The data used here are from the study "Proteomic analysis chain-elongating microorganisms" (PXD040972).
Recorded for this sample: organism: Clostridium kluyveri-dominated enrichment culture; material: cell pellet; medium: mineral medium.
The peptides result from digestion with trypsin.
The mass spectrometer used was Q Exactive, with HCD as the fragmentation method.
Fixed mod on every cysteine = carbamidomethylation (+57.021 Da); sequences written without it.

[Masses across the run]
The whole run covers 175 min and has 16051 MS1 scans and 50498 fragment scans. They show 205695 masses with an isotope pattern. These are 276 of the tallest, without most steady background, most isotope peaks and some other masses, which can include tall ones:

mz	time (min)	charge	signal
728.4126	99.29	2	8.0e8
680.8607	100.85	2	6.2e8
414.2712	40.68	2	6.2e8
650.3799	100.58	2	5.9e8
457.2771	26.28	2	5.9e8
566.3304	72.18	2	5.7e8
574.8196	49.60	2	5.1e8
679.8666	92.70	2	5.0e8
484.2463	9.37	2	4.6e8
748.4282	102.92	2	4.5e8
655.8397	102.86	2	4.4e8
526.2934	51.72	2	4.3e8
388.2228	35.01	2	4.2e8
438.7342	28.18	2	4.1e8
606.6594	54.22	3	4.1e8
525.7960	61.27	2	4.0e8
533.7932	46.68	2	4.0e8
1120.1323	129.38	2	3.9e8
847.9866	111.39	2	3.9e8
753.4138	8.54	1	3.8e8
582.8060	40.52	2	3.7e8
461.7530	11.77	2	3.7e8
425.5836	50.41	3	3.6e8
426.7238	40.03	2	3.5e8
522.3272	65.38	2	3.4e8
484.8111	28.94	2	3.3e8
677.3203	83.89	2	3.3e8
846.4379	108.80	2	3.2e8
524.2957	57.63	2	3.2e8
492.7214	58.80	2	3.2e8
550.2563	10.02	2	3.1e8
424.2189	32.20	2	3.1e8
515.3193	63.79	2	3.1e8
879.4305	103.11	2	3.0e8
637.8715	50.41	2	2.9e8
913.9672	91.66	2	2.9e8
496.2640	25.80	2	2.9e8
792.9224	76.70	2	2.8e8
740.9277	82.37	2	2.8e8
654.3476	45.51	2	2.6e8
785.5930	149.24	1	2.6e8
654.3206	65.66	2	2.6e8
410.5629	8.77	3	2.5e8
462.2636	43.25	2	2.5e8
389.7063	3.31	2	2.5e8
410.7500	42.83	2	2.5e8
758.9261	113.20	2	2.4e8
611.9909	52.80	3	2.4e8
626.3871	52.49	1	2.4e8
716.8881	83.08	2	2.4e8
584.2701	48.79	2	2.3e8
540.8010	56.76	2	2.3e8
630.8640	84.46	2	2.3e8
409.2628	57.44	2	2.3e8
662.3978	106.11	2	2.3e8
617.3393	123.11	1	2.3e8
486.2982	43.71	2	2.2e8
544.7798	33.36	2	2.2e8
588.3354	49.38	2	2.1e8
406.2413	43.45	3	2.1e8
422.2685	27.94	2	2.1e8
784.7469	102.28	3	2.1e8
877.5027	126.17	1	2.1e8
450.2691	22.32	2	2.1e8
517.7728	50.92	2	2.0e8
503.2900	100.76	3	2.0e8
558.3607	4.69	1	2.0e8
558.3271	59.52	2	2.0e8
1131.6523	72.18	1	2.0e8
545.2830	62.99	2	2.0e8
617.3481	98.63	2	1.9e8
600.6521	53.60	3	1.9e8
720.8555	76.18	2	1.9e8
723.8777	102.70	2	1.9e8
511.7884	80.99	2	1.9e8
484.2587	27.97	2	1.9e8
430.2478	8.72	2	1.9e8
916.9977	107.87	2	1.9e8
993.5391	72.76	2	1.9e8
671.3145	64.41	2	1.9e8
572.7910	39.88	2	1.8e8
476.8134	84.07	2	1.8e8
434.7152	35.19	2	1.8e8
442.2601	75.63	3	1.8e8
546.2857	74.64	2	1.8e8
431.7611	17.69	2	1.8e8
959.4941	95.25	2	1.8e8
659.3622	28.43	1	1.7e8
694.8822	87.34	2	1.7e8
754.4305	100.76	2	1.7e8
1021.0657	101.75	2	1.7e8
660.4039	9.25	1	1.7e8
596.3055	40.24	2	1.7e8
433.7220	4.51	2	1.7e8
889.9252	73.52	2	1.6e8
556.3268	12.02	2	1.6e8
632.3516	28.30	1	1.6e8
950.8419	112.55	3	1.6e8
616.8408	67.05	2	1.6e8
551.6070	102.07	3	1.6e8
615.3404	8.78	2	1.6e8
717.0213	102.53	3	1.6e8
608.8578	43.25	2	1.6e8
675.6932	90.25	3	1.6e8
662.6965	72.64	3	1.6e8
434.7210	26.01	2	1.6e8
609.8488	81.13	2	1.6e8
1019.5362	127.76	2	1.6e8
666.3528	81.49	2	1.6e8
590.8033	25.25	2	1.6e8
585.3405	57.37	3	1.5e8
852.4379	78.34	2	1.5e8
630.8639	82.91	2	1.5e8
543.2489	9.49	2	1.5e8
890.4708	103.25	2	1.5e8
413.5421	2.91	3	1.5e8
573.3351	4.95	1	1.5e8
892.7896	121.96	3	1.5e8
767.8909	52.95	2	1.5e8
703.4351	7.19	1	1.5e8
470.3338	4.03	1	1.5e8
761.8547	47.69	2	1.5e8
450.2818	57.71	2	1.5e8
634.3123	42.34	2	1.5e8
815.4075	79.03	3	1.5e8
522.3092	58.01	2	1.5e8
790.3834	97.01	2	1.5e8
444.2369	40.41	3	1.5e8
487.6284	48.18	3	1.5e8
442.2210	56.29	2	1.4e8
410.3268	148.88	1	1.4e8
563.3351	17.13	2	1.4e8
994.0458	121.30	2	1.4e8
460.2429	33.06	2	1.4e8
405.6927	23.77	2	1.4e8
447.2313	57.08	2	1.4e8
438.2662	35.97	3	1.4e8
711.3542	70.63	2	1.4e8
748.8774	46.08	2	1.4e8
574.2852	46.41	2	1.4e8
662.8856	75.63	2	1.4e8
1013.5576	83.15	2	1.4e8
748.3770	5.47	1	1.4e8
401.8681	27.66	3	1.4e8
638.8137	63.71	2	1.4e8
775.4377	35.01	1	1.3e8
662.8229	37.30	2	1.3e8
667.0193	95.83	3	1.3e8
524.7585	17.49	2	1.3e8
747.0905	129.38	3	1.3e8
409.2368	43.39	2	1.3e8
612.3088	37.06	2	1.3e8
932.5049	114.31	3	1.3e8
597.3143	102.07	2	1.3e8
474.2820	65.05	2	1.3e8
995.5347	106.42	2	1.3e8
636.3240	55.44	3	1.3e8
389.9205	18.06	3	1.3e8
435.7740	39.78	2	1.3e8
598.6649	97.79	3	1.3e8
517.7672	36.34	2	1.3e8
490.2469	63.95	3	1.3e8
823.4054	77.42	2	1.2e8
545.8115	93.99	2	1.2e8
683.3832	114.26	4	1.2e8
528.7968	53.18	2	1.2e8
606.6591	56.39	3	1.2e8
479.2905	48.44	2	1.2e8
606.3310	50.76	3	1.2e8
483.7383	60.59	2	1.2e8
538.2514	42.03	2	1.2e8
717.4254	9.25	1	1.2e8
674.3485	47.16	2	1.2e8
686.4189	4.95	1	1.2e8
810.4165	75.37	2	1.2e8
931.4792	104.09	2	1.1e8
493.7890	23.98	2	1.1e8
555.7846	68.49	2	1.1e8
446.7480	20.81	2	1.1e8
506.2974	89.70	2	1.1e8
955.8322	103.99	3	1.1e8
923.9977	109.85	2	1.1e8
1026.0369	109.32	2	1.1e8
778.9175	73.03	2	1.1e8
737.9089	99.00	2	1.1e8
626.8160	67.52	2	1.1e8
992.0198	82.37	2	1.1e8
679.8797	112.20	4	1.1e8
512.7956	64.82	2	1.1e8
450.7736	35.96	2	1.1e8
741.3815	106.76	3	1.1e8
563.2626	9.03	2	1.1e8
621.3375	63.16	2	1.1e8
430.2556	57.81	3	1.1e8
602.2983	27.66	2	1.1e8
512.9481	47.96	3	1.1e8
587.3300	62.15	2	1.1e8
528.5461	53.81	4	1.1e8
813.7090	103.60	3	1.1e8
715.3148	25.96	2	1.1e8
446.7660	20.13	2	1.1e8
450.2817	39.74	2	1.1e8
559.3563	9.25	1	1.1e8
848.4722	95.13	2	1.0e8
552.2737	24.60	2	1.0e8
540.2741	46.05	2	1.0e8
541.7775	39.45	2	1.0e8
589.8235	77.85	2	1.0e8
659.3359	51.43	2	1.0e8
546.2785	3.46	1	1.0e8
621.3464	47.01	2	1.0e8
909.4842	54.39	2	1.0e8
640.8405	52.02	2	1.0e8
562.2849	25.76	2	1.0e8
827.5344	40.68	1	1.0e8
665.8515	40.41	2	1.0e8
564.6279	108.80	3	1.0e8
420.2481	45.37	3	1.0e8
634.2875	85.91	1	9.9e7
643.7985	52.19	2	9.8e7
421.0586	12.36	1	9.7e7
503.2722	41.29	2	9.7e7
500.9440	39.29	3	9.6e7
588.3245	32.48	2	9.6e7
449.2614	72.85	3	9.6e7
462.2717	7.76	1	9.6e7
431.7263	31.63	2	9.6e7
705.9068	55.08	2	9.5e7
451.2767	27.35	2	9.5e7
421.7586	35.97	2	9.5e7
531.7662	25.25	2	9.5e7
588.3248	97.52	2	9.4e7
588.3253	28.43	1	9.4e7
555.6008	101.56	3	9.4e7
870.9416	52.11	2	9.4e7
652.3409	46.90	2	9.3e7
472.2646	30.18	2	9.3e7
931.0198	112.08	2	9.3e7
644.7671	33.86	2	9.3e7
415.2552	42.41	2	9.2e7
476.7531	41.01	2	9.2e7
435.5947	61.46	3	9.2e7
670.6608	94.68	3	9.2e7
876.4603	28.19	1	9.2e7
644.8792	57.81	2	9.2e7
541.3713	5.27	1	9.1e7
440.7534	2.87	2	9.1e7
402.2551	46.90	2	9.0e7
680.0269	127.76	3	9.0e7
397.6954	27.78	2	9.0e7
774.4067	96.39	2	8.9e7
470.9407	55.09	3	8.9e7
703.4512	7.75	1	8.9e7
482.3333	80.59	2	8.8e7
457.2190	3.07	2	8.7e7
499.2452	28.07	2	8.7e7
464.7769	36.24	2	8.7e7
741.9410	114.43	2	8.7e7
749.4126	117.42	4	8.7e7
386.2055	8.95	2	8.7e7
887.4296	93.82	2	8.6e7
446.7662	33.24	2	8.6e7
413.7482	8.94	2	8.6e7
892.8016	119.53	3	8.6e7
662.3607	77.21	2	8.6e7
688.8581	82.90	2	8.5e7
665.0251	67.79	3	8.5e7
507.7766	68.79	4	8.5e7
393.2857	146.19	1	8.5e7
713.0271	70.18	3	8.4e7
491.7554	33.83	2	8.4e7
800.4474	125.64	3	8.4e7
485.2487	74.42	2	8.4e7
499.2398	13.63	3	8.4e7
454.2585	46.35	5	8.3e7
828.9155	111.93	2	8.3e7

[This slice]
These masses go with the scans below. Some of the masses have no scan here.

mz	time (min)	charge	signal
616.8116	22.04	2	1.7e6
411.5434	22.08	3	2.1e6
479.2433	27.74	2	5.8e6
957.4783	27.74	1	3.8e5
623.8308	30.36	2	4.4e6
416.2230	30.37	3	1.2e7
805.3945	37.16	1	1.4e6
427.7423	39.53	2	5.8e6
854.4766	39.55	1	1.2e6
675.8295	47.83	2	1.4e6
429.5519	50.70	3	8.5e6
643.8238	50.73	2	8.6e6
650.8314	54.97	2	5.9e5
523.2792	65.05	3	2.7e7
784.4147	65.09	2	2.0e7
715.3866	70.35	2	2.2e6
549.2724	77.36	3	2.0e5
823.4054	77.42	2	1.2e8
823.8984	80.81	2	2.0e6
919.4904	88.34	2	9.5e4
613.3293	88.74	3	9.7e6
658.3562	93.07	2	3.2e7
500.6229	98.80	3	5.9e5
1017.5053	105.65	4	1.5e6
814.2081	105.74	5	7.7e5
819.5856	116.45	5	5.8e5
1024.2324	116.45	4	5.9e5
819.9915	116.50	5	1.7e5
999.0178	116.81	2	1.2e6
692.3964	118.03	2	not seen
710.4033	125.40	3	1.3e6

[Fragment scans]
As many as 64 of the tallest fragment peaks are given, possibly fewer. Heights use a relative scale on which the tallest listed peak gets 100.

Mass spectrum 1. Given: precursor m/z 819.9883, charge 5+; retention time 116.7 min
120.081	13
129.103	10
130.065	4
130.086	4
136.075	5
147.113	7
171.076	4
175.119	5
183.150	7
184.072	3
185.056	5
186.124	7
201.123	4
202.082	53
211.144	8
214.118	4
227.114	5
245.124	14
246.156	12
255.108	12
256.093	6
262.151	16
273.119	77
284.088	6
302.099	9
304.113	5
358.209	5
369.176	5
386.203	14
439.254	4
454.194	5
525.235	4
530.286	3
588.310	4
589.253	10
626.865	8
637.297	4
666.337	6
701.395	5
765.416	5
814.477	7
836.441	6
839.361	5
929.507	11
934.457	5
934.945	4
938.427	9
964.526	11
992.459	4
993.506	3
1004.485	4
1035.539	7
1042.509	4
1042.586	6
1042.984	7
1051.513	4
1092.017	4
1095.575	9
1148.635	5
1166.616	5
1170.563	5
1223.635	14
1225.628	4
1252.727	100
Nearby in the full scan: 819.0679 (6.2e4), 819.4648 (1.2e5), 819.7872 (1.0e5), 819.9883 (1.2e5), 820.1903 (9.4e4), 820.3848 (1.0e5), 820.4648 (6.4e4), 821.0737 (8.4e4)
Proposed sequence: NVMGHNWVLSTAADMQGVVTDGMASGLDKDYLKPDDSR as its M+2 isotope [probable]
Marked peaks:
175.119	y1
262.151	y2
589.253	y5
993.506	y8
934.457	y17++
1092.017	y20++
214.118	b2
839.361	b7
938.427	b8
1051.513	b9
245.124	y2-NH3
186.124	a2
136.075	imm Y

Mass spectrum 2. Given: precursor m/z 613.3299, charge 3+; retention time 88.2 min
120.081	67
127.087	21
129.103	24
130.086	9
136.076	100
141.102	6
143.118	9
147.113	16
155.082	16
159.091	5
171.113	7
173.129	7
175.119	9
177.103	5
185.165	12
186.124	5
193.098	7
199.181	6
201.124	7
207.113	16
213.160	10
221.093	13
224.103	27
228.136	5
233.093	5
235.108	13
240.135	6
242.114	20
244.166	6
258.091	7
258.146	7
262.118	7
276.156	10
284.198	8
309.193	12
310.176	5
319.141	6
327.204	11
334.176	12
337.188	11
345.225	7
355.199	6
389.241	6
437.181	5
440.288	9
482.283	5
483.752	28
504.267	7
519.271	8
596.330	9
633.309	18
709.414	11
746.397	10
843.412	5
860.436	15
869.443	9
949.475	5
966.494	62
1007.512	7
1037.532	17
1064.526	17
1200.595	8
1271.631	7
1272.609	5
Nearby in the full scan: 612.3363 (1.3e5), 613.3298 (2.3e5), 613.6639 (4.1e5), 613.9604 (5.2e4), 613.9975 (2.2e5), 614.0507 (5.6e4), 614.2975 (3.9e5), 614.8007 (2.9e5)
Proposed sequence: GPSLIVAYAPCINHGLR [confident]
Marked peaks:
175.119	y1
345.225	y3
482.283	y4
596.330	y5
709.414	y6
869.443	y7
966.494	y8
483.752	y8++
1037.532	y9
519.271	y9++
1200.595	y10
1271.631	y11
155.082	b2
242.114	b3
355.199	b4
949.475	y8-NH3
224.103	b3-H2O
337.188	b4-H2O
127.087	a2
327.204	a4
143.118	int. VA-CO
171.113	int. VA
173.129	int. SL-CO
185.165	int. IV-CO
201.124	int. SL
207.113	int. AY-CO
213.160	int. IV
228.136	int. IN
235.108	int. AY
258.091	int. PC
284.198	int. IVA
334.176	int. VAY
136.076	imm Y

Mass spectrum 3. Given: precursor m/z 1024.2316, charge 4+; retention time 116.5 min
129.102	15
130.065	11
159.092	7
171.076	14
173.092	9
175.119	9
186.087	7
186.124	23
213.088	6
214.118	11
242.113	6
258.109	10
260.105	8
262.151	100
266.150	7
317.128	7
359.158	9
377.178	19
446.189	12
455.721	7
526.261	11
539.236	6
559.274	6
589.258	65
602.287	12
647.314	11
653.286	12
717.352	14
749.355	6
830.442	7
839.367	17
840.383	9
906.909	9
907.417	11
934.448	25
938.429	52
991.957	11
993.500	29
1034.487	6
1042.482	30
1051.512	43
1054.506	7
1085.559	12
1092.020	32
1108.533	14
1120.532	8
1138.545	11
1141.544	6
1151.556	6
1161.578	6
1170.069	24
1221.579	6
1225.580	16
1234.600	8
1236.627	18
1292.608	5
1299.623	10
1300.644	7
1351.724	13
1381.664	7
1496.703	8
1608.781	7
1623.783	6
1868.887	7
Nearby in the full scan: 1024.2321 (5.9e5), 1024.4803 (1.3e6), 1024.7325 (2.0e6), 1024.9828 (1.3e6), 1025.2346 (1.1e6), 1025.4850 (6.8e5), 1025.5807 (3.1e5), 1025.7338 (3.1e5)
Proposed sequence: NVMGHNWVLSTAADMQGVVTDGMASGLDKDYLKPDDSR [confident]
Marked peaks:
175.119	y1
262.151	y2
377.178	y3
589.258	y5
717.352	y6
830.442	y7
993.500	y8
1108.533	y9
1236.627	y10
1608.781	y14
934.448	y17++
991.957	y18++
1042.482	y19++
1092.020	y20++
1141.544	y21++
1170.069	y22++
1299.623	y24++
214.118	b2
539.236	b5
653.286	b6
839.367	b7
938.429	b8
1051.512	b9
526.261	b9++
1138.545	b10
1381.664	b13
1496.703	b14
906.909	b17++
1034.487	b30+++
1225.580	y23-NH3++
1120.532	b10-H2O
1221.579	b11-H2O
1292.608	b12-H2O
647.314	b12-NH3++
186.124	a2
173.092	int. TA
186.087	int. QG
213.088	int. PD
258.109	int. AAD
260.105	int. MQ
317.128	int. MQG
359.158	int. DKD
159.092	imm W
907.417	b17++ isotope

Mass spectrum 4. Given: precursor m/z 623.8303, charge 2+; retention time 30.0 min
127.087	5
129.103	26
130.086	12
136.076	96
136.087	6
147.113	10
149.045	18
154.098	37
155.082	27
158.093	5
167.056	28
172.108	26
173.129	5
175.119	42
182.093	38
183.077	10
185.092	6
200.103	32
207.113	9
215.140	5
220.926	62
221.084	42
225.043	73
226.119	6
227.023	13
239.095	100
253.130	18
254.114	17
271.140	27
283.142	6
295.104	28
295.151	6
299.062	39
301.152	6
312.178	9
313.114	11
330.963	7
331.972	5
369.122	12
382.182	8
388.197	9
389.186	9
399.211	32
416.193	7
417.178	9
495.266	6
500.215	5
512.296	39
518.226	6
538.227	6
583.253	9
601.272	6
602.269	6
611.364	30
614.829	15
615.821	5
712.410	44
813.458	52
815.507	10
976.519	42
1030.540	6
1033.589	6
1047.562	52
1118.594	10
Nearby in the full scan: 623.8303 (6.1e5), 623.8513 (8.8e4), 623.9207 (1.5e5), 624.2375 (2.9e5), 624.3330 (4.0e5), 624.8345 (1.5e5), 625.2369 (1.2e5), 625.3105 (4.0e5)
Proposed sequence: QAAYTTVISHR [confident]
Marked peaks:
175.119	y1
312.178	y2
399.211	y3
512.296	y4
611.364	y5
712.410	y6
813.458	y7
976.519	y8
1047.562	y9
1118.594	y10
200.103	b2
271.140	b3
158.093	y1-NH3
295.151	y2-NH3
382.182	y3-NH3
495.266	y4-NH3
1030.540	y9-NH3
182.093	b2-H2O
183.077	b2-NH3
253.130	b3-H2O
254.114	b3-NH3
416.193	b4-H2O
417.178	b4-NH3
518.226	b5-NH3
172.108	a2
614.829	precursor-H2O++
136.076	imm Y

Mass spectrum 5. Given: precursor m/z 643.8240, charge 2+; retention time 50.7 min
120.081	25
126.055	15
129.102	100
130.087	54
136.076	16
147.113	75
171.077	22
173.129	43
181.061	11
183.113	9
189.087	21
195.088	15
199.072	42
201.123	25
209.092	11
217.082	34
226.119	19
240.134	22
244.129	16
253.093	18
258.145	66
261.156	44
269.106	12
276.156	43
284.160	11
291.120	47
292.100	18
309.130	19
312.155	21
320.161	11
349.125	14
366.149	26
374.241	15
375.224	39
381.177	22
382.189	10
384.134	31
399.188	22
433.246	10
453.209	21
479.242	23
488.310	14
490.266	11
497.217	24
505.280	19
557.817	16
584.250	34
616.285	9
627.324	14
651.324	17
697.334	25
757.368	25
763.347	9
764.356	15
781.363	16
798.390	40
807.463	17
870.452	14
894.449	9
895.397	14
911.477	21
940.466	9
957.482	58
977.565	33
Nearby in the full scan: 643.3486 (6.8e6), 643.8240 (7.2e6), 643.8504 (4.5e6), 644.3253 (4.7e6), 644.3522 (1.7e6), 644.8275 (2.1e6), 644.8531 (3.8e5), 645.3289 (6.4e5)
Proposed sequence: ESISIDHMINK [confident]
Marked peaks:
147.113	y1
261.156	y2
374.241	y3
505.280	y4
757.368	y6
870.452	y7
957.482	y8
479.242	y8++
217.082	b2
129.102	y1-H2O
130.087	y1-NH3
244.129	y2-NH3
199.072	b2-H2O
312.155	b3-H2O
399.188	b4-H2O
764.356	b7-H2O
895.397	b8-H2O
189.087	a2
382.189	int. HMI
384.134	int. DHM
453.209	int. SIDH
497.217	int. IDHM

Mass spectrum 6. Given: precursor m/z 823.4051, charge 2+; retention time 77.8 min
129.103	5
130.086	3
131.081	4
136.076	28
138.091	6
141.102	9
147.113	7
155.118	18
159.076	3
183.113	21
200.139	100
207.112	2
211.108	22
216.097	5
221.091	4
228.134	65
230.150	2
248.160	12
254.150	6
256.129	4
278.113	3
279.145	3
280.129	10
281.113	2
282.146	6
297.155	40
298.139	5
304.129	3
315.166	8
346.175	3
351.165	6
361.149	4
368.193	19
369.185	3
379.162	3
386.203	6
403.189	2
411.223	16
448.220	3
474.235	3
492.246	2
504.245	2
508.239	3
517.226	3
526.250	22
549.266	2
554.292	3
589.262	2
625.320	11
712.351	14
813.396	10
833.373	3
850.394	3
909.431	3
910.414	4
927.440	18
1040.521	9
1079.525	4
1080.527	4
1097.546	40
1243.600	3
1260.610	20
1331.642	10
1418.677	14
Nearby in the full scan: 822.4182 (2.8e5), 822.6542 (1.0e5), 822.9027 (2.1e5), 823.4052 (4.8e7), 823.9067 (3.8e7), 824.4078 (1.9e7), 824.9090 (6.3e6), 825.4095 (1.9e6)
Proposed sequence: NLSAYGLNTSVDYTK [confident]
Marked peaks:
147.113	y1
248.160	y2
411.223	y3
526.250	y4
625.320	y5
712.351	y6
813.396	y7
927.440	y8
1040.521	y9
1097.546	y10
1260.610	y11
1331.642	y12
1418.677	y13
228.134	b2
315.166	b3
386.203	b4
549.266	b5
129.103	y1-H2O
130.086	y1-NH3
230.150	y2-H2O
508.239	y4-H2O
909.431	y8-H2O
910.414	y8-NH3
1080.527	y10-NH3
211.108	b2-NH3
297.155	b3-H2O
298.139	b3-NH3
368.193	b4-H2O
589.262	b6-NH3
200.139	a2
131.081	int. SA-CO
159.076	int. SA
216.097	int. NT
221.091	int. YG
379.162	int. SAYG
448.220	int. YGLN
136.076	imm Y

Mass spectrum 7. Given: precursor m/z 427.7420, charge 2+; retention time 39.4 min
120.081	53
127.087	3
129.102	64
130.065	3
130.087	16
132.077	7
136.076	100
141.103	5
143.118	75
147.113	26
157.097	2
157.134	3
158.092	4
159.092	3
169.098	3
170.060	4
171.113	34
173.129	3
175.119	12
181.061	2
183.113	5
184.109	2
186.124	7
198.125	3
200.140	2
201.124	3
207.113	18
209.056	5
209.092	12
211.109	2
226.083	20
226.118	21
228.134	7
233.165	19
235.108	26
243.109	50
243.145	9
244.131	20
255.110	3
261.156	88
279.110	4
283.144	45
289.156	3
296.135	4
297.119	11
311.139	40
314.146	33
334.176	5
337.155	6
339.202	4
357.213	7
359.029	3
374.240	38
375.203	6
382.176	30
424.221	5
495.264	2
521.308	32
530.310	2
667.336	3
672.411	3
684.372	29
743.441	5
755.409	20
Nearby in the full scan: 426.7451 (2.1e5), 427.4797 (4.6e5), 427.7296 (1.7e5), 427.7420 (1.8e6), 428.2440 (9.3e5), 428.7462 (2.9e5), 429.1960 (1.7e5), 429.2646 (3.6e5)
Proposed sequence: VAYFINK [probable]
Marked peaks:
147.113	y1
261.156	y2
374.240	y3
521.308	y4
684.372	y5
755.409	y6
171.113	b2
334.176	b3
129.102	y1-H2O
130.087	y1-NH3
243.145	y2-H2O
244.131	y2-NH3
357.213	y3-NH3
143.118	a2
200.140	int. IN-CO
207.113	int. AY-CO
228.134	int. IN
235.108	int. AY
283.144	int. YF-CO
311.139	int. YF
375.203	int. FIN
382.176	int. AYF
424.221	int. YFI
495.264	int. AYFI
120.081	imm F
136.076	imm Y

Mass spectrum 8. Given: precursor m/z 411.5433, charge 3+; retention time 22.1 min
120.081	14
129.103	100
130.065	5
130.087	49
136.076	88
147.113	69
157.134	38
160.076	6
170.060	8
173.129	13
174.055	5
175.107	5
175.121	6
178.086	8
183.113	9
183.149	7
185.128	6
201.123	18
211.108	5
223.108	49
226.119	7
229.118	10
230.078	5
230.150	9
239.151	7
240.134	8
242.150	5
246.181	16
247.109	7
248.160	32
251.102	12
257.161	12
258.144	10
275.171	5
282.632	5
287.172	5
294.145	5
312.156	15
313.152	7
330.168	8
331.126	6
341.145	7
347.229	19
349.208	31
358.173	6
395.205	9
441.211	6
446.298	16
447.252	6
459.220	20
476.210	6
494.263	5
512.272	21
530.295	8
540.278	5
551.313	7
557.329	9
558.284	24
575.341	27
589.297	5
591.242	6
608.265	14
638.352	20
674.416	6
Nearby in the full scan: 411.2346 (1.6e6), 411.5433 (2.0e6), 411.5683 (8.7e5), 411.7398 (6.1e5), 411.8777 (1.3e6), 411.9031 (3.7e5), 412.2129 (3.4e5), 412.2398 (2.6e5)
Proposed sequence: SYKDNLYTTK [confident]
Marked peaks:
147.113	y1
248.160	y2
349.208	y3
175.107	y3++
512.272	y4
251.102	b2
608.265	b5
129.103	y1-H2O
130.087	y1-NH3
230.150	y2-H2O
494.263	y4-H2O
476.210	b4-H2O
591.242	b5-NH3
223.108	a2
230.078	int. DN
358.173	int. KDN
136.076	imm Y

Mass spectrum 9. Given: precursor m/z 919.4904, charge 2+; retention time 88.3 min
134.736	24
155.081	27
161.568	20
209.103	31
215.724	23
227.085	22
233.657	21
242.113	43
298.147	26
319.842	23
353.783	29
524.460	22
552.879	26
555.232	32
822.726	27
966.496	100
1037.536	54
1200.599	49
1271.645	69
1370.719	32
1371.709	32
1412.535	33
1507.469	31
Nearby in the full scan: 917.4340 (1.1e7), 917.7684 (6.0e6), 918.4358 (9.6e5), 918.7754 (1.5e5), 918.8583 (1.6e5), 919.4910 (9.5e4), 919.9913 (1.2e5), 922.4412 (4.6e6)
Same neutral mass as scan 2, at another charge and at about the same time. Recurring here: scan 2's b2, b3, y8, y9, y10 and y11.
Proposed sequence: GPSLIVAYAPCINHGLR [probable]
Marked peaks:
966.496	y8
1037.536	y9
1200.599	y10
1271.645	y11
1370.719	y12
155.081	b2
242.113	b3

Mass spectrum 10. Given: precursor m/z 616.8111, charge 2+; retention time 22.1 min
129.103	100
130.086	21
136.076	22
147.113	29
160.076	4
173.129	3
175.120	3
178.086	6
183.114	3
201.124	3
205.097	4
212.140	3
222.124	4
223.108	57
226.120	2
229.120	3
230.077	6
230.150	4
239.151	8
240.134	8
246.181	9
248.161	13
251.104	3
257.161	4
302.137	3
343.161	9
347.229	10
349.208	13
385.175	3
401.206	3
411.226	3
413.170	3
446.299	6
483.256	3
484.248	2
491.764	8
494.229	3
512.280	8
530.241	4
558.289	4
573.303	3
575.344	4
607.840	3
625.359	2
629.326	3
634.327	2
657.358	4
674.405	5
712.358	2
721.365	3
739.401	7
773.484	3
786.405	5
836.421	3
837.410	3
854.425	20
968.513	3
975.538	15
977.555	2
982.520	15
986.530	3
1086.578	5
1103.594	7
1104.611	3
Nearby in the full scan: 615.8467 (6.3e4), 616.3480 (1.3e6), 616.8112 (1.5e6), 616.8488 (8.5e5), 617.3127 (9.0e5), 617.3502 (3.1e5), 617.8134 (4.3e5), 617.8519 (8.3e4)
The same neutral mass as scan 8, at another charge and at about the same time. Recurring here: that scan's b2, y1, y2, y3 and y4.
Proposed sequence: SYKDNLYTTK [confident]
Marked peaks:
147.113	y1
248.161	y2
349.208	y3
512.280	y4
625.359	y5
739.401	y6
854.425	y7
982.520	y8
491.764	y8++
573.303	y9++
251.104	b2
494.229	b4
721.365	b6
129.103	y1-H2O
130.086	y1-NH3
230.150	y2-H2O
836.421	y7-H2O
837.410	y7-NH3
483.256	y8-NH3++
223.108	a2
230.077	int. DN
343.161	int. DNL
136.076	imm Y
Looks chimeric with: KQSDVVEVTVK, 2+, precursor 616.35. Ions: y2 246.181, b2 257.161, y3 347.229, y4 446.299, b5 558.289, y5 575.344, b6 657.358, y7 773.484, b7 786.405, y9 975.538, y10 1103.594

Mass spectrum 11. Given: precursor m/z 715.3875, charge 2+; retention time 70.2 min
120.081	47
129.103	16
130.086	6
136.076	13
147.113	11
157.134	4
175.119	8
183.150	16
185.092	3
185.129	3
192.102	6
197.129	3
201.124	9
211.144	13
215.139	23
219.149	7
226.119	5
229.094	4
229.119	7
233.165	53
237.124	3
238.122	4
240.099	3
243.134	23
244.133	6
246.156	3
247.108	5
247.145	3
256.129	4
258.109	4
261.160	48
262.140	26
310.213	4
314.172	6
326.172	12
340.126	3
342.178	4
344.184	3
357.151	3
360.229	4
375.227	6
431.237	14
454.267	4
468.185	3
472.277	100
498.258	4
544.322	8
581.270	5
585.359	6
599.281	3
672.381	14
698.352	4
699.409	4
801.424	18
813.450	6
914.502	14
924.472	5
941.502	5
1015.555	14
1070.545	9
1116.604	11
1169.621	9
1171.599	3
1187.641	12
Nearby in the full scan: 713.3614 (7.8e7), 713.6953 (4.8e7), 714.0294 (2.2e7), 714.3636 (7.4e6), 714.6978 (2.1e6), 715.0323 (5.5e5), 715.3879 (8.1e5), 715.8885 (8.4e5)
Proposed sequence: LFVEQNNIPIDK [confident]
Marked peaks:
147.113	y1
262.140	y2
375.227	y3
472.277	y4
585.359	y5
699.409	y6
813.450	y7
941.502	y8
1070.545	y9
1169.621	y10
261.160	b2
360.229	b3
129.103	y1-H2O
130.086	y1-NH3
244.133	y2-H2O
454.267	y4-H2O
924.472	y8-NH3
233.165	a2
183.150	int. IP-CO
201.124	int. VE-CO
211.144	int. IP
219.149	int. FV-CO
229.094	int. NN
229.119	int. VE
240.099	int. EQ-H2O
247.145	int. FV
258.109	int. EQ
326.172	int. PID
342.178	int. NNI
357.151	int. QNN
120.081	imm F

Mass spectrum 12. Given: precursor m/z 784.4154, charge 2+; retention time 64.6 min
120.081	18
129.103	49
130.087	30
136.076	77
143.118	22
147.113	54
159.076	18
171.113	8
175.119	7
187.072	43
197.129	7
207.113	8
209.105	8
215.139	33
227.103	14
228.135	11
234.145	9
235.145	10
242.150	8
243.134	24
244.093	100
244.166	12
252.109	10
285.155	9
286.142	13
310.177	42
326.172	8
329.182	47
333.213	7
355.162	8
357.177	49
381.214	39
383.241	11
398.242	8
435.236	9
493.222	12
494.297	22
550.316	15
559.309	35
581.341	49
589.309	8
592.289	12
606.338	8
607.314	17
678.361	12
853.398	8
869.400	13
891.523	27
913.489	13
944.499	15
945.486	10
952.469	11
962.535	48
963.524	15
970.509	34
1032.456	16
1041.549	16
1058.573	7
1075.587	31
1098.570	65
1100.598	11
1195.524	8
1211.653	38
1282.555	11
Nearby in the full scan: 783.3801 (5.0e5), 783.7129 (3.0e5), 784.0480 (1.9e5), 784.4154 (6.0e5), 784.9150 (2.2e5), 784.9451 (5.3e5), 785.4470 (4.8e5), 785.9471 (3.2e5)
Proposed sequence: DAGIIGAGGAGFPTHVK [confident]
Marked peaks:
147.113	y1
383.241	y3
581.341	y5
913.489	y9
970.509	y10
1041.549	y11
1098.570	y12
1211.653	y13
187.072	b2
244.093	b3
357.177	b4
129.103	y1-H2O
130.087	y1-NH3
159.076	a2
329.182	a4
242.150	int. AGI
435.236	int. PTHV
120.081	imm F

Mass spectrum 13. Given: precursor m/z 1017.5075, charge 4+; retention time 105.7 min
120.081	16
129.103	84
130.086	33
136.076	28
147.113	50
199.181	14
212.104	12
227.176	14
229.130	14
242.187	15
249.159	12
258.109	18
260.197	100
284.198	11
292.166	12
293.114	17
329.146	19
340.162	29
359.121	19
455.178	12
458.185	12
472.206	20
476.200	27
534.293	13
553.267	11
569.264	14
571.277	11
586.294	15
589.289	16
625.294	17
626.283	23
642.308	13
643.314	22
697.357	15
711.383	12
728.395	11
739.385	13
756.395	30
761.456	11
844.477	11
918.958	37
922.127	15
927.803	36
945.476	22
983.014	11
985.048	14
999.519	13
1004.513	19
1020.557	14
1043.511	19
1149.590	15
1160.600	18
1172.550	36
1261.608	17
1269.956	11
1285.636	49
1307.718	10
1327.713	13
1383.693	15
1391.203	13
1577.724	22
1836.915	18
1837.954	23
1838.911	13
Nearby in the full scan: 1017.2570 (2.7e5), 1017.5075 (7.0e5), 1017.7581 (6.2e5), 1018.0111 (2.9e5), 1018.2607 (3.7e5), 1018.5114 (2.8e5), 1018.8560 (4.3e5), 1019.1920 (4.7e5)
Proposed sequence: SSTAEIYKYEIPGGQYSNLKPQVESFGLGDRFEDIK as its M+1 isotope [probable]
Marked peaks:
147.113	y1
260.197	y2
1149.590	y10
1383.693	y12
1836.915	y16
918.958	y16++
983.014	y17++
1391.203	y25++
927.803	y25+++
476.200	b5
589.289	b6
1043.511	b9
1172.550	b10
1285.636	b11
643.314	b11++
129.103	y1-H2O
130.086	y1-NH3
242.187	y2-H2O
258.109	b3-H2O
329.146	b4-H2O
458.185	b5-H2O
571.277	b6-H2O
212.104	int. PGG
292.166	int. YK
293.114	int. YE
340.162	int. PGGQ
534.293	int. EIYK
120.081	imm F
136.076	imm Y

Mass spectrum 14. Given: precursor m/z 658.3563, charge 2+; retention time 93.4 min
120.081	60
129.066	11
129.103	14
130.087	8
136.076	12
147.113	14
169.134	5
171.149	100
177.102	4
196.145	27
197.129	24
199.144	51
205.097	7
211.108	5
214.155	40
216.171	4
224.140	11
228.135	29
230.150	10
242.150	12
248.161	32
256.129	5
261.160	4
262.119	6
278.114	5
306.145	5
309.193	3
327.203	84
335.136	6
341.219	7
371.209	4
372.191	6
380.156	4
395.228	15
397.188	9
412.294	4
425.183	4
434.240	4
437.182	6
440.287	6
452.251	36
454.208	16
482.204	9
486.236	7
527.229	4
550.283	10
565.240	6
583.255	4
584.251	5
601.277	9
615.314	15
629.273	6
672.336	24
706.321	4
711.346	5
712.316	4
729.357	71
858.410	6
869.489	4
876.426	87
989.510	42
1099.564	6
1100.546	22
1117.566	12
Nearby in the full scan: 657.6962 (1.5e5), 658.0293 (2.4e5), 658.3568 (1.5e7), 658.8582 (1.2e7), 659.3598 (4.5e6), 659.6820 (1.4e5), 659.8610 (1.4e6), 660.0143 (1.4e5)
Proposed sequence: VVQIFGGYGFTK [confident]
Marked peaks:
147.113	y1
248.161	y2
395.228	y3
452.251	y4
615.314	y5
672.336	y6
729.357	y7
876.426	y8
989.510	y9
1117.566	y10
199.144	b2
327.203	b3
440.287	b4
129.103	y1-H2O
130.087	y1-NH3
230.150	y2-H2O
434.240	y4-H2O
711.346	y7-H2O
858.410	y8-H2O
1099.564	y10-H2O
1100.546	y10-NH3
550.283	y10-H2O++
309.193	b3-H2O
171.149	a2
412.294	a4
177.102	int. FG-CO
205.097	int. FG
214.155	int. QI-CO
228.135	int. VQ
242.150	int. QI
261.160	int. IF
262.119	int. FGG
278.114	int. GGY
306.145	int. GFT
335.136	int. GGYG
341.219	int. VQI
425.183	int. FGGY
120.081	imm F
136.076	imm Y

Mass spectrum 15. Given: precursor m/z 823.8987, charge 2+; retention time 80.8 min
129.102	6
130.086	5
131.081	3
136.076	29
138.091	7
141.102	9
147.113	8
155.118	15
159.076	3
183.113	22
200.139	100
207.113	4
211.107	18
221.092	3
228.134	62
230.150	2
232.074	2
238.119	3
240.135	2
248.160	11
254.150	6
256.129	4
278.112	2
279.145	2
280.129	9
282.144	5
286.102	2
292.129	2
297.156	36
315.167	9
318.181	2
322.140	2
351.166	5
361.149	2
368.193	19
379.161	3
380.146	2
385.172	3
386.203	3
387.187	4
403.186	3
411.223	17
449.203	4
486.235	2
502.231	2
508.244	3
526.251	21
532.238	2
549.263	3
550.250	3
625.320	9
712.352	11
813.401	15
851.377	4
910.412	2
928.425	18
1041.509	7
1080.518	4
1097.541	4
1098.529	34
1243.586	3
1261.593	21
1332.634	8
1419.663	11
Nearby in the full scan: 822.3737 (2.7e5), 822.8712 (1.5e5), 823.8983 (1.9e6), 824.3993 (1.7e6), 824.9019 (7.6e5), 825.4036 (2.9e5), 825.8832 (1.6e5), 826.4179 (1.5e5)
Compared with scan 6, the neutral mass is about 0.99 Da heavier. The peaks in common include scan 6's b5, y1, y2, y3, y4, y5, y6 and y7. Moved by the same mass: scan 6's y8 to 928.425, y9 to 1041.509, y10 to 1098.529, y11 to 1261.593, y12 to 1332.634.
Proposed sequence: NLSAYGLN[Deamidated]TSVDYTK [confident]
Marked peaks:
147.113	y1
248.160	y2
411.223	y3
526.251	y4
625.320	y5
712.352	y6
813.401	y7
928.425	y8
1041.509	y9
1098.529	y10
1261.593	y11
1332.634	y12
1419.663	y13
228.134	b2
315.167	b3
386.203	b4
549.263	b5
129.102	y1-H2O
130.086	y1-NH3
230.150	y2-H2O
508.244	y4-H2O
910.412	y8-H2O
1080.518	y10-H2O
1243.586	y11-H2O
211.107	b2-NH3
297.156	b3-H2O
368.193	b4-H2O
532.238	b5-NH3
200.139	a2
131.081	int. SA-CO
159.076	int. SA
221.092	int. YG
292.129	int. AYG
322.140	int. SAY
379.161	int. SAYG
380.146	int. DYT
387.187	int. GLN[Deamidated]T
403.186	int. N[Deamidated]TSV
449.203	int. YGLN[Deamidated]
136.076	imm Y

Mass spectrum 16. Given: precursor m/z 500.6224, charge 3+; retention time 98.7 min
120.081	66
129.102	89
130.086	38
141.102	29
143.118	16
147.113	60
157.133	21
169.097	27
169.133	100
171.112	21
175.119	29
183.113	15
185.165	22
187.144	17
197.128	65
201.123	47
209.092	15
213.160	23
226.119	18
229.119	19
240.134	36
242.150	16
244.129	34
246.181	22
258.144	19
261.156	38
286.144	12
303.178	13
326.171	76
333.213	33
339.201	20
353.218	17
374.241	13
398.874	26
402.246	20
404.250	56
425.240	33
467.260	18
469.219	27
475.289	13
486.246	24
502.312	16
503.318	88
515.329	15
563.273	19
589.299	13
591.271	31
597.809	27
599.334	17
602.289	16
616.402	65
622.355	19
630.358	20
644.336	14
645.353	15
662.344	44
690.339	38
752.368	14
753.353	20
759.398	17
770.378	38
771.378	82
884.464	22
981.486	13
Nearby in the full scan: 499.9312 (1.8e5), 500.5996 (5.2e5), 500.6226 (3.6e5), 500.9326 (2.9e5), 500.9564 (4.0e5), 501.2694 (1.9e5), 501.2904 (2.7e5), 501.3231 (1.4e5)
Proposed sequence: KWGNIGDIIVASVK [confident]
Marked peaks:
147.113	y1
246.181	y2
333.213	y3
404.250	y4
503.318	y5
616.402	y6
486.246	b4
599.334	b5
771.378	b7
884.464	b8
129.102	y1-H2O
130.086	y1-NH3
469.219	b4-NH3
240.134	int. VAS-H2O
258.144	int. VAS

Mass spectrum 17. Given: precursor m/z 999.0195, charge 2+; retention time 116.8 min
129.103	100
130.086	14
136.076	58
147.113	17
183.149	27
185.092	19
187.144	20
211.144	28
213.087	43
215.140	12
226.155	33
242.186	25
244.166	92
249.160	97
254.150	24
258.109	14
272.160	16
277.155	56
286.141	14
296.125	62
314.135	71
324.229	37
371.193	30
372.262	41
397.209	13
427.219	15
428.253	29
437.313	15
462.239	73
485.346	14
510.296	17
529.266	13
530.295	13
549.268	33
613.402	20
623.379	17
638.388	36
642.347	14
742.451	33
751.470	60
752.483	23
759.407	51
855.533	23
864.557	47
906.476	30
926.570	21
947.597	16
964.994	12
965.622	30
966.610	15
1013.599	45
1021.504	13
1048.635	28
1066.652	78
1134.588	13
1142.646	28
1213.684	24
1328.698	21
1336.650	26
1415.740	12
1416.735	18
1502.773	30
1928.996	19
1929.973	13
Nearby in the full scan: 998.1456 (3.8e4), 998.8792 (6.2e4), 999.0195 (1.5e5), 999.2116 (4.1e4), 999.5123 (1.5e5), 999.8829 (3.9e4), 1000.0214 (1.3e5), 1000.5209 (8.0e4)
Proposed sequence: YIIGTISDLDFPLSPSMK [confident]
Marked peaks:
147.113	y1
462.239	y4
549.268	y5
759.407	y7
906.476	y8
1021.504	y9
1134.588	y10
1336.650	y12
277.155	b2
129.103	y1-H2O
130.086	y1-NH3
530.295	b5-H2O
249.160	a2
254.150	int. IGT-H2O
272.160	int. IGT
136.076	imm Y

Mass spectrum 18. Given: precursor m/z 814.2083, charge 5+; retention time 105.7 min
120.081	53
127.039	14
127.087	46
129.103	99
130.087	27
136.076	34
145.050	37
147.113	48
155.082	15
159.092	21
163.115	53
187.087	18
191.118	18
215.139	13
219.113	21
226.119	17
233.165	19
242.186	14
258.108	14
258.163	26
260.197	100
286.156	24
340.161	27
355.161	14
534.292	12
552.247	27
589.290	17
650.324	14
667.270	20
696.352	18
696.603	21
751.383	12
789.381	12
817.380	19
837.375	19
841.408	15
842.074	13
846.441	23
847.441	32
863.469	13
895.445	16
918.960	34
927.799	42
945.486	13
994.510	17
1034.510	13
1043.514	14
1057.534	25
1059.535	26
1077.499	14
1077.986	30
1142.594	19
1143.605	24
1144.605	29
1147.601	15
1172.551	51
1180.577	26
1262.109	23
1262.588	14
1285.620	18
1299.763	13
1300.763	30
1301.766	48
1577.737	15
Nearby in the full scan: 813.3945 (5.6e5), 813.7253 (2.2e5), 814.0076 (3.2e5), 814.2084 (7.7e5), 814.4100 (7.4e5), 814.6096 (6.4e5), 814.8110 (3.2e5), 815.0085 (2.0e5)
Proposed sequence: SSTAEIYKYEIPGGQYSNLKPQVESFGLGDRFEDIK as its M+1 isotope [possible]
Marked peaks:
147.113	y1
260.197	y2
918.960	y16++
895.445	y24+++
927.799	y25+++
589.290	b6
1043.514	b9
1172.551	b10
1285.620	b11
129.103	y1-H2O
130.087	y1-NH3
242.186	y2-H2O
258.108	b3-H2O
340.161	int. PGGQ
534.292	int. EIYK
120.081	imm F
136.076	imm Y

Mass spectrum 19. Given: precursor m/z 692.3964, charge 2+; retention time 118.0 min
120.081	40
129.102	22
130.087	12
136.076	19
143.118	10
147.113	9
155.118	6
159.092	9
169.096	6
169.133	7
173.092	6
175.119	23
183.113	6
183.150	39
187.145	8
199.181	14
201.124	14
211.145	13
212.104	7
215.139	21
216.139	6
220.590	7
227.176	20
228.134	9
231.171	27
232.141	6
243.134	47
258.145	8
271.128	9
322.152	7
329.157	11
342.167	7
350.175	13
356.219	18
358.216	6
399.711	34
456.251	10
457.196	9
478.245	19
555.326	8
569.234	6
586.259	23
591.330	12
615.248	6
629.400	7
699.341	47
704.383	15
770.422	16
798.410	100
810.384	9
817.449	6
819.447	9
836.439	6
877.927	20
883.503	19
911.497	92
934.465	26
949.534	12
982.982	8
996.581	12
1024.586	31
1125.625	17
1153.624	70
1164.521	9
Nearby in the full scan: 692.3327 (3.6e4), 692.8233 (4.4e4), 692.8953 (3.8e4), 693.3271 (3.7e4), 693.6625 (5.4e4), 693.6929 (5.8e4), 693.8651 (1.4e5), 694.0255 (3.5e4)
Proposed sequence: RGDGAELVILELV [confident]
Marked peaks:
231.171	y2
329.157	b3
586.259	b6
699.341	b7
350.175	b7++
798.410	b8
399.711	b8++
911.497	b9
456.251	b9++
1024.586	b10
1153.624	b11
569.234	b6-NH3
770.422	a8
883.503	a9
996.581	a10
1125.625	a11
199.181	int. IL-CO
215.139	int. EL-CO
227.176	int. IL
243.134	int. EL
356.219	int. ILE

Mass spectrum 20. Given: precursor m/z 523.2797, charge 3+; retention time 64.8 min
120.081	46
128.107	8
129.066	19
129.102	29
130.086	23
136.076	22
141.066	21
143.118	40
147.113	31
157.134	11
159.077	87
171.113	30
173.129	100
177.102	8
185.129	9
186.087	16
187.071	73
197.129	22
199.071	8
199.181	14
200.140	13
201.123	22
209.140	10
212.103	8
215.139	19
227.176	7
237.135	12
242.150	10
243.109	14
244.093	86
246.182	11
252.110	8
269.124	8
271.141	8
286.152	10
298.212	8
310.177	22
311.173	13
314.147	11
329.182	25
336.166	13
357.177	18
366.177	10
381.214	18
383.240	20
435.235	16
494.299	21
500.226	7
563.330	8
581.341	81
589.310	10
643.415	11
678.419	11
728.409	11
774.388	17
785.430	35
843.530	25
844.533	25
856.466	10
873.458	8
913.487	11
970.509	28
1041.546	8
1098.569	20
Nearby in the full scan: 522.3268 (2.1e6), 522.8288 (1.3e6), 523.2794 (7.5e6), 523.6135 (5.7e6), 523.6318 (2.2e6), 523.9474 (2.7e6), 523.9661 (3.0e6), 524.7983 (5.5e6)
The same neutral mass as scan 12, in a different charge state and at about the same time. Shared peaks include that scan's b4, y1, y3, y5, y9, y10, y11 and y12.
Proposed sequence: DAGIIGAGGAGFPTHVK [confident]
Marked peaks:
147.113	y1
246.182	y2
383.240	y3
581.341	y5
728.409	y6
785.430	y7
856.466	y8
913.487	y9
970.509	y10
1041.546	y11
1098.569	y12
187.071	b2
244.093	b3
357.177	b4
129.102	y1-H2O
130.086	y1-NH3
563.330	y5-H2O
159.077	a2
329.182	a4
129.066	int. AG
143.118	int. GI-CO
171.113	int. GI
186.087	int. GAG
199.181	int. II-CO
209.140	int. HV-CO
227.176	int. II
237.135	int. HV
242.150	int. AGI
243.109	int. GAGG
336.166	int. PTH
435.235	int. PTHV
120.081	imm F

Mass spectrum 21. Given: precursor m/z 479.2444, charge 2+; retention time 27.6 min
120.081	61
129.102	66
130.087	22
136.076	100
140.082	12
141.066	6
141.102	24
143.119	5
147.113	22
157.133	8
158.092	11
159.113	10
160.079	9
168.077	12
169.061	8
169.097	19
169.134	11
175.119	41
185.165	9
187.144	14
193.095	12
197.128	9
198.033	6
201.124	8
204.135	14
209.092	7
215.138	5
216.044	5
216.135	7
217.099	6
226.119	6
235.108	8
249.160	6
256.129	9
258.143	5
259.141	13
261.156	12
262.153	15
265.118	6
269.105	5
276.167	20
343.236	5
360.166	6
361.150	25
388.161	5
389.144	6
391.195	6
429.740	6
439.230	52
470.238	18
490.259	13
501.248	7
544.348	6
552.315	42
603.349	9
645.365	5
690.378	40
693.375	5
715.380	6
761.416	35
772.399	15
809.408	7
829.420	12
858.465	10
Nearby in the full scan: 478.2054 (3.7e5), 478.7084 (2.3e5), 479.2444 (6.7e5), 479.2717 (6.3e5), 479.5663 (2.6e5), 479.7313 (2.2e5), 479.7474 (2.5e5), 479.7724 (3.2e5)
Proposed sequence: QGGYLYTR [confident]
Marked peaks:
175.119	y1
276.167	y2
439.230	y3
552.315	y4
715.380	y5
772.399	y6
829.420	y7
259.141	y2-NH3
168.077	b2-H2O
169.061	b2-NH3
388.161	b4-H2O
389.144	b4-NH3
501.248	b5-H2O
158.092	a2
470.238	precursor-H2O++
391.195	int. GGYL
136.076	imm Y

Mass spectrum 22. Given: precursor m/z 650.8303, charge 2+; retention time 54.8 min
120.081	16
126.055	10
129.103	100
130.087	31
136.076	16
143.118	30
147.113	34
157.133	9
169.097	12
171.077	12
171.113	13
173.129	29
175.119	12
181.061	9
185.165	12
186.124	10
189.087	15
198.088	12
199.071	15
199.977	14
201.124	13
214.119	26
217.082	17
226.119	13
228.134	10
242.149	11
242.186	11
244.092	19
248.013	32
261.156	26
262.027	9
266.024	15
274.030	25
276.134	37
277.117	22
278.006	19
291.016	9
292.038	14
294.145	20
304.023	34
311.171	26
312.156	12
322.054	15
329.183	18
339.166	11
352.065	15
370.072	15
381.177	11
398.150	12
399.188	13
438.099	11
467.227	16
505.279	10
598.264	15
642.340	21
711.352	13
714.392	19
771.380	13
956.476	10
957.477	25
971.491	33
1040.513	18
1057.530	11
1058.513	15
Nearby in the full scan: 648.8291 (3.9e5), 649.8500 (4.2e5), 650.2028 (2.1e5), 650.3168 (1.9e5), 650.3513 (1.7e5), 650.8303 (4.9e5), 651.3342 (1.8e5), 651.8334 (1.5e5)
Proposed sequence: unknown

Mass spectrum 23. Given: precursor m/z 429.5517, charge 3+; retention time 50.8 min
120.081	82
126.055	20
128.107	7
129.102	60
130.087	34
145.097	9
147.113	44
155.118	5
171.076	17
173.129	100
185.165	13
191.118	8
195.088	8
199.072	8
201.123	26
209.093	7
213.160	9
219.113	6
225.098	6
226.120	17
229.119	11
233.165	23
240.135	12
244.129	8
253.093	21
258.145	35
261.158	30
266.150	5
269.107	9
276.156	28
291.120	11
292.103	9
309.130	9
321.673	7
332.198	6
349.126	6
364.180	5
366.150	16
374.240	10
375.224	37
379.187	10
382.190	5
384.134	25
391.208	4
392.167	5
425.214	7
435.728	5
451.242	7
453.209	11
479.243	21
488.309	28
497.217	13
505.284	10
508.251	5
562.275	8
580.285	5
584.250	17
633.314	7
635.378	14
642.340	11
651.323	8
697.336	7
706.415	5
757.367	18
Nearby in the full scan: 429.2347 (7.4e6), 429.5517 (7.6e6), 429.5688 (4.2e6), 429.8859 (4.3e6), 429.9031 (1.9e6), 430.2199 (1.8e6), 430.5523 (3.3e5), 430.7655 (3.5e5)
The same neutral mass as scan 5, in a different charge state and at about the same time. Shared peaks include scan 5's y1, y2, y3, y4, y6 and y8++.
Proposed sequence: ESISIDHMINK [confident]
Marked peaks:
147.113	y1
261.158	y2
374.240	y3
505.284	y4
642.340	y5
321.673	y5++
757.367	y6
379.187	y6++
435.728	y7++
479.243	y8++
129.102	y1-H2O
130.087	y1-NH3
244.129	y2-NH3
199.072	b2-H2O
382.190	int. HMI
384.134	int. DHM
453.209	int. SIDH
497.217	int. IDHM

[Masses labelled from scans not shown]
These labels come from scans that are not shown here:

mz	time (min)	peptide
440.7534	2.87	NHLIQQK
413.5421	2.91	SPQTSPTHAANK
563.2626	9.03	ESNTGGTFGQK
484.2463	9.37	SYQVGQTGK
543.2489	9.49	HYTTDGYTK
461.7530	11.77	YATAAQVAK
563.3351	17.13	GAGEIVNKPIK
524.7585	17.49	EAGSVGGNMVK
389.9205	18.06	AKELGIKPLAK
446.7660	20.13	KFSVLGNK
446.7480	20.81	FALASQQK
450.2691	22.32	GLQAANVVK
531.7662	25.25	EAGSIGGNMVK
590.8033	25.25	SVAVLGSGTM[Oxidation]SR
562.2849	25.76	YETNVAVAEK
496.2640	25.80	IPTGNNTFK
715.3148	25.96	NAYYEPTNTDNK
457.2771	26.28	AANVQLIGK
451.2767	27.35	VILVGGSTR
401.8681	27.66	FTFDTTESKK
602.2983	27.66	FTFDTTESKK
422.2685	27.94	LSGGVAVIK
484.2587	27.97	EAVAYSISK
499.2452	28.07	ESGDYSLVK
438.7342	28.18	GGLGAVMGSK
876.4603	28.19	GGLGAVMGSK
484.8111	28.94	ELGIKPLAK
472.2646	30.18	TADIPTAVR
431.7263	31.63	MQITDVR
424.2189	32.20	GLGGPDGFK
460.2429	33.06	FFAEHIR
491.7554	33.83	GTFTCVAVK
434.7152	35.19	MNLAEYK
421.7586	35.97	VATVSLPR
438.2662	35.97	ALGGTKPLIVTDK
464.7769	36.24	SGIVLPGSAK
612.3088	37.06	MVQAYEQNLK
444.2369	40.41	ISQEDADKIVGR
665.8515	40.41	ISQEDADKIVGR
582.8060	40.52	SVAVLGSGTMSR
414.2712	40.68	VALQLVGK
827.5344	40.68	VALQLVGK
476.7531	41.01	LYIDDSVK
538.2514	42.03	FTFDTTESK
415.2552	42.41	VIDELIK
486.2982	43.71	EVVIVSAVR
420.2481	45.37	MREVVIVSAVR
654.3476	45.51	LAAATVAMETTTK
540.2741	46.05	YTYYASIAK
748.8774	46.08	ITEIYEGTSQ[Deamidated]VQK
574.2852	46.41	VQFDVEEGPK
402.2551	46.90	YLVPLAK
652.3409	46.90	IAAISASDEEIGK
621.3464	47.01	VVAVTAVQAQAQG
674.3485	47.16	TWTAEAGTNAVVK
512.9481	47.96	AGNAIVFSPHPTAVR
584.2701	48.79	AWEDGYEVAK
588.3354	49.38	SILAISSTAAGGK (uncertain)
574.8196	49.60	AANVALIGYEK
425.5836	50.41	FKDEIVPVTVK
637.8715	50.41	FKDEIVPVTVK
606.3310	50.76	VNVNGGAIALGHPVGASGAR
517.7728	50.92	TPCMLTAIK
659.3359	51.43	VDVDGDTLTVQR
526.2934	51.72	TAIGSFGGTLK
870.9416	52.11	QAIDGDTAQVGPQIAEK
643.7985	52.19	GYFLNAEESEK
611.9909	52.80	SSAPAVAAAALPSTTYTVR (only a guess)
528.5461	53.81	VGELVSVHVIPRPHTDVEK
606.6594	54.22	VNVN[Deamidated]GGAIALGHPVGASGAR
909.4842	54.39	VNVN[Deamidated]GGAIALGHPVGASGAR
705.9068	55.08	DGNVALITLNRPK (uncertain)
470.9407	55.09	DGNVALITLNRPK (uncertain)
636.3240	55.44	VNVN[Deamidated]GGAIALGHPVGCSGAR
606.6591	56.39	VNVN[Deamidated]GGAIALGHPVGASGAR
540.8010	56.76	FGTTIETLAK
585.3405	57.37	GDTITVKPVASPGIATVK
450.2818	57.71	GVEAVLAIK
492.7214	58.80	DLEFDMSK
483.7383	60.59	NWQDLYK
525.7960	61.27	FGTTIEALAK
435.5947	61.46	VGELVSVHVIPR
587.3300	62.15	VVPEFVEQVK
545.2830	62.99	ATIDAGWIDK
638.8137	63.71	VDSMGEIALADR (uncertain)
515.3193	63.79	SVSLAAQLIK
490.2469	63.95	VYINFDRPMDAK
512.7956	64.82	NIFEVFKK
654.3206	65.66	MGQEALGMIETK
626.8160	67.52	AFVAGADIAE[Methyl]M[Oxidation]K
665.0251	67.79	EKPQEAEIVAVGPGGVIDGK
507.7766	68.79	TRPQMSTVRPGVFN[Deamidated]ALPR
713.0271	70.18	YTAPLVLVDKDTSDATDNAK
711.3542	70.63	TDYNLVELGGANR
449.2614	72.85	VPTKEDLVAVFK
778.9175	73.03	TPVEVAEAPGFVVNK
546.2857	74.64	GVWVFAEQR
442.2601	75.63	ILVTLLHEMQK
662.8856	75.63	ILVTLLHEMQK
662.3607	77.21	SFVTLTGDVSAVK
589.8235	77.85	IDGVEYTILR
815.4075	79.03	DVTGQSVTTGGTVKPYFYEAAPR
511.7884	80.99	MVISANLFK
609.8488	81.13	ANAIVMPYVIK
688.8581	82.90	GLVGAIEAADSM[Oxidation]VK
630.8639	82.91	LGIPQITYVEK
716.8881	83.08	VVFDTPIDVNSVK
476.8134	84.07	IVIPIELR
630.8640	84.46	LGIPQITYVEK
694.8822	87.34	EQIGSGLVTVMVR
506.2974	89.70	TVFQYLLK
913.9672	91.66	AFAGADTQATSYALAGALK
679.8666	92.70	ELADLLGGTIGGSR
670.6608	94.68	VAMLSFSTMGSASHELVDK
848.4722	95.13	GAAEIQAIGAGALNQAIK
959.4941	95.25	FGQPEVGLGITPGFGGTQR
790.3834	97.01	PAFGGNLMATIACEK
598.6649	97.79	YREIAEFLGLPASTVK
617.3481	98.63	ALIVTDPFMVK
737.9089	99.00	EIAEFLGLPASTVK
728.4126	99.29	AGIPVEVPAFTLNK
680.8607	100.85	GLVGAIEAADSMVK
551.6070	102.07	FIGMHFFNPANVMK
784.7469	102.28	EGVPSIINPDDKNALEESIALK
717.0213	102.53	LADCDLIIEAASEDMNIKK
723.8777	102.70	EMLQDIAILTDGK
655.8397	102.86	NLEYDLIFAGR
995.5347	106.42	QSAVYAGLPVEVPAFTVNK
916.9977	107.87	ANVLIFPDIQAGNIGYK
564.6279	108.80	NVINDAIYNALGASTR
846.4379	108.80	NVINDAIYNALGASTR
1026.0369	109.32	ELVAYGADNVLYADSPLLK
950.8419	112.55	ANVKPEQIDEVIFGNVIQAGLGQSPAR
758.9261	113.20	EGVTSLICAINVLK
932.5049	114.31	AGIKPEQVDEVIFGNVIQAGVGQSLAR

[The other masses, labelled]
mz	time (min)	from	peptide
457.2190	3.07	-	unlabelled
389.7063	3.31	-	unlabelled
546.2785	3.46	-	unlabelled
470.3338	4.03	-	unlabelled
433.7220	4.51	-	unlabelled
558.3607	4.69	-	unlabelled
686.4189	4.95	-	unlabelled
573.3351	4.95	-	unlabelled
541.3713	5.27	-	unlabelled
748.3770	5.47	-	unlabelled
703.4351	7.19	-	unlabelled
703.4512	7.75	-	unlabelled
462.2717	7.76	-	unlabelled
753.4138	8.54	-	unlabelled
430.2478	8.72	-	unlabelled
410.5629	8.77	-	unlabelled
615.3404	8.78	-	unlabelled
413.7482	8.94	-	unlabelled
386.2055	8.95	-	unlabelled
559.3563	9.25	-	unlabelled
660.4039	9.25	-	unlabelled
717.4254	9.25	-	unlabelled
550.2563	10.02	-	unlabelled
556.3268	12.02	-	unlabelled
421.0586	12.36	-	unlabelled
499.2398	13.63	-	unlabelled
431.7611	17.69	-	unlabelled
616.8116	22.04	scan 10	SYKDNLYTTK
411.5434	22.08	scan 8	SYKDNLYTTK
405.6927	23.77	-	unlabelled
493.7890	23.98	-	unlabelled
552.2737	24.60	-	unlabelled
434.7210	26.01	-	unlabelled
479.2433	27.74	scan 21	QGGYLYTR
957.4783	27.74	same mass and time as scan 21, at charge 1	QGGYLYTR
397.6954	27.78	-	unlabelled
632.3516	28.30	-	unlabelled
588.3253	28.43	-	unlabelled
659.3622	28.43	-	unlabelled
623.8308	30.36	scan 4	QAAYTTVISHR
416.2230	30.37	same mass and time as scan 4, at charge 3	QAAYTTVISHR
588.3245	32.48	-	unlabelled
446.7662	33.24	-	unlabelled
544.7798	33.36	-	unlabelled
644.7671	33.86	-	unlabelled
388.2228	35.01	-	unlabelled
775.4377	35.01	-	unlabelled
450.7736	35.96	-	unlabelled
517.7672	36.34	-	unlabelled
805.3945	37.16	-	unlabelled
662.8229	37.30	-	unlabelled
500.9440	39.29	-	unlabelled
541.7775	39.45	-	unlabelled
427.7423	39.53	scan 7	VAYFINK
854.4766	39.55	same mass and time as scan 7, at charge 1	VAYFINK
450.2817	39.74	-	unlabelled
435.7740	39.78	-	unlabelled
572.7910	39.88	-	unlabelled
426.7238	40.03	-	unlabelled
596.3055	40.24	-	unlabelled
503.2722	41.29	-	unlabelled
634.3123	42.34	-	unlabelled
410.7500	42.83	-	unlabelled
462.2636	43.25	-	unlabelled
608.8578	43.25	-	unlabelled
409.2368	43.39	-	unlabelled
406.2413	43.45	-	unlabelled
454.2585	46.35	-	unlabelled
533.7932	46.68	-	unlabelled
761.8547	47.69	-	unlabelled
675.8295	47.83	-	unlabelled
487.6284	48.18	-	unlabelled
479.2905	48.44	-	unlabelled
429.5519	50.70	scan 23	ESISIDHMINK
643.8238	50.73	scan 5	ESISIDHMINK
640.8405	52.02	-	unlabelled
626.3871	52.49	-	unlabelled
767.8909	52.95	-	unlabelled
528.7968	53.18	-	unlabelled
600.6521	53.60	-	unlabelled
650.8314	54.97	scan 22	unlabelled
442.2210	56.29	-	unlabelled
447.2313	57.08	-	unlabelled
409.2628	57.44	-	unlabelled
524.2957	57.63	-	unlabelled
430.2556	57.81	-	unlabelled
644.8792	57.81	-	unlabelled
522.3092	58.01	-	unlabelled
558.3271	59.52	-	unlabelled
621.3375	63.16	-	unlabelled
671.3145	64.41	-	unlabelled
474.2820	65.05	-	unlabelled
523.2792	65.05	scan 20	DAGIIGAGGAGFPTHVK
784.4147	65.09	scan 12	DAGIIGAGGAGFPTHVK
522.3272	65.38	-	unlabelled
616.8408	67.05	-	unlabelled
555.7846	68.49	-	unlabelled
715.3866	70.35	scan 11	LFVEQNNIPIDK
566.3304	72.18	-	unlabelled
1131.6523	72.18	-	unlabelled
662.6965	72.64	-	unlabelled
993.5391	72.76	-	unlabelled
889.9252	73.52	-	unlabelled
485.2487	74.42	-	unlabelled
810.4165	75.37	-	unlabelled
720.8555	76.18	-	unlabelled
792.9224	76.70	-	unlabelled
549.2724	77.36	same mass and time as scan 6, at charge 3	NLSAYGLNTSVDYTK
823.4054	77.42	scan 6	NLSAYGLNTSVDYTK
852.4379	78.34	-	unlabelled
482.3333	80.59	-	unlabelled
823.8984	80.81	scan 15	NLSAYGLN[Deamidated]TSVDYTK
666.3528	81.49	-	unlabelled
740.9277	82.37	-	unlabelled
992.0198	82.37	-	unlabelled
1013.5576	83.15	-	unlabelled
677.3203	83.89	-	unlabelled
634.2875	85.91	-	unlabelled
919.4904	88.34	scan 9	GPSLIVAYAPCINHGLR
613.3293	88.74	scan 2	GPSLIVAYAPCINHGLR
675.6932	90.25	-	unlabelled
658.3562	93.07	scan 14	VVQIFGGYGFTK
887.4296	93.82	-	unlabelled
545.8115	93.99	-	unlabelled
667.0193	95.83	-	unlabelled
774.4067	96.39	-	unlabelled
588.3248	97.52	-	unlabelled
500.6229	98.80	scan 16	KWGNIGDIIVASVK
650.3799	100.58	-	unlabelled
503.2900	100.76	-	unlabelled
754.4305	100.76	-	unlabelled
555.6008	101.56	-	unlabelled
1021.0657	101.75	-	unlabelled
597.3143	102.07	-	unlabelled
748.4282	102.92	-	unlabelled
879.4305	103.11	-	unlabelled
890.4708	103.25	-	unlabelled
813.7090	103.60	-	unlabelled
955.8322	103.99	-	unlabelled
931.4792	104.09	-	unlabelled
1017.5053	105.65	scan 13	SSTAEIYKYEIPGGQYSNLKPQVESFGLGDRFEDIK as its M+1 isotope
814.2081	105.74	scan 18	SSTAEIYKYEIPGGQYSNLKPQVESFGLGDRFEDIK as its M+1 isotope (uncertain)
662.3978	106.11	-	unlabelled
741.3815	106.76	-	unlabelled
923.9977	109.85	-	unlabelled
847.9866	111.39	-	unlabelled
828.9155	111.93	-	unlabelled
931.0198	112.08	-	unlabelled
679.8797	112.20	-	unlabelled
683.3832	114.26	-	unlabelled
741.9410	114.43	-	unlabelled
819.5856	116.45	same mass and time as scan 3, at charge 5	NVMGHNWVLSTAADMQGVVTDGMASGLDKDYLKPDDSR
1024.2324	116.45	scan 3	NVMGHNWVLSTAADMQGVVTDGMASGLDKDYLKPDDSR
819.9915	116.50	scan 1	NVMGHNWVLSTAADMQGVVTDGMASGLDKDYLKPDDSR as its M+2 isotope
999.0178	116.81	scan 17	YIIGTISDLDFPLSPSMK
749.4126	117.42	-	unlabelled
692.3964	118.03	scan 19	RGDGAELVILELV
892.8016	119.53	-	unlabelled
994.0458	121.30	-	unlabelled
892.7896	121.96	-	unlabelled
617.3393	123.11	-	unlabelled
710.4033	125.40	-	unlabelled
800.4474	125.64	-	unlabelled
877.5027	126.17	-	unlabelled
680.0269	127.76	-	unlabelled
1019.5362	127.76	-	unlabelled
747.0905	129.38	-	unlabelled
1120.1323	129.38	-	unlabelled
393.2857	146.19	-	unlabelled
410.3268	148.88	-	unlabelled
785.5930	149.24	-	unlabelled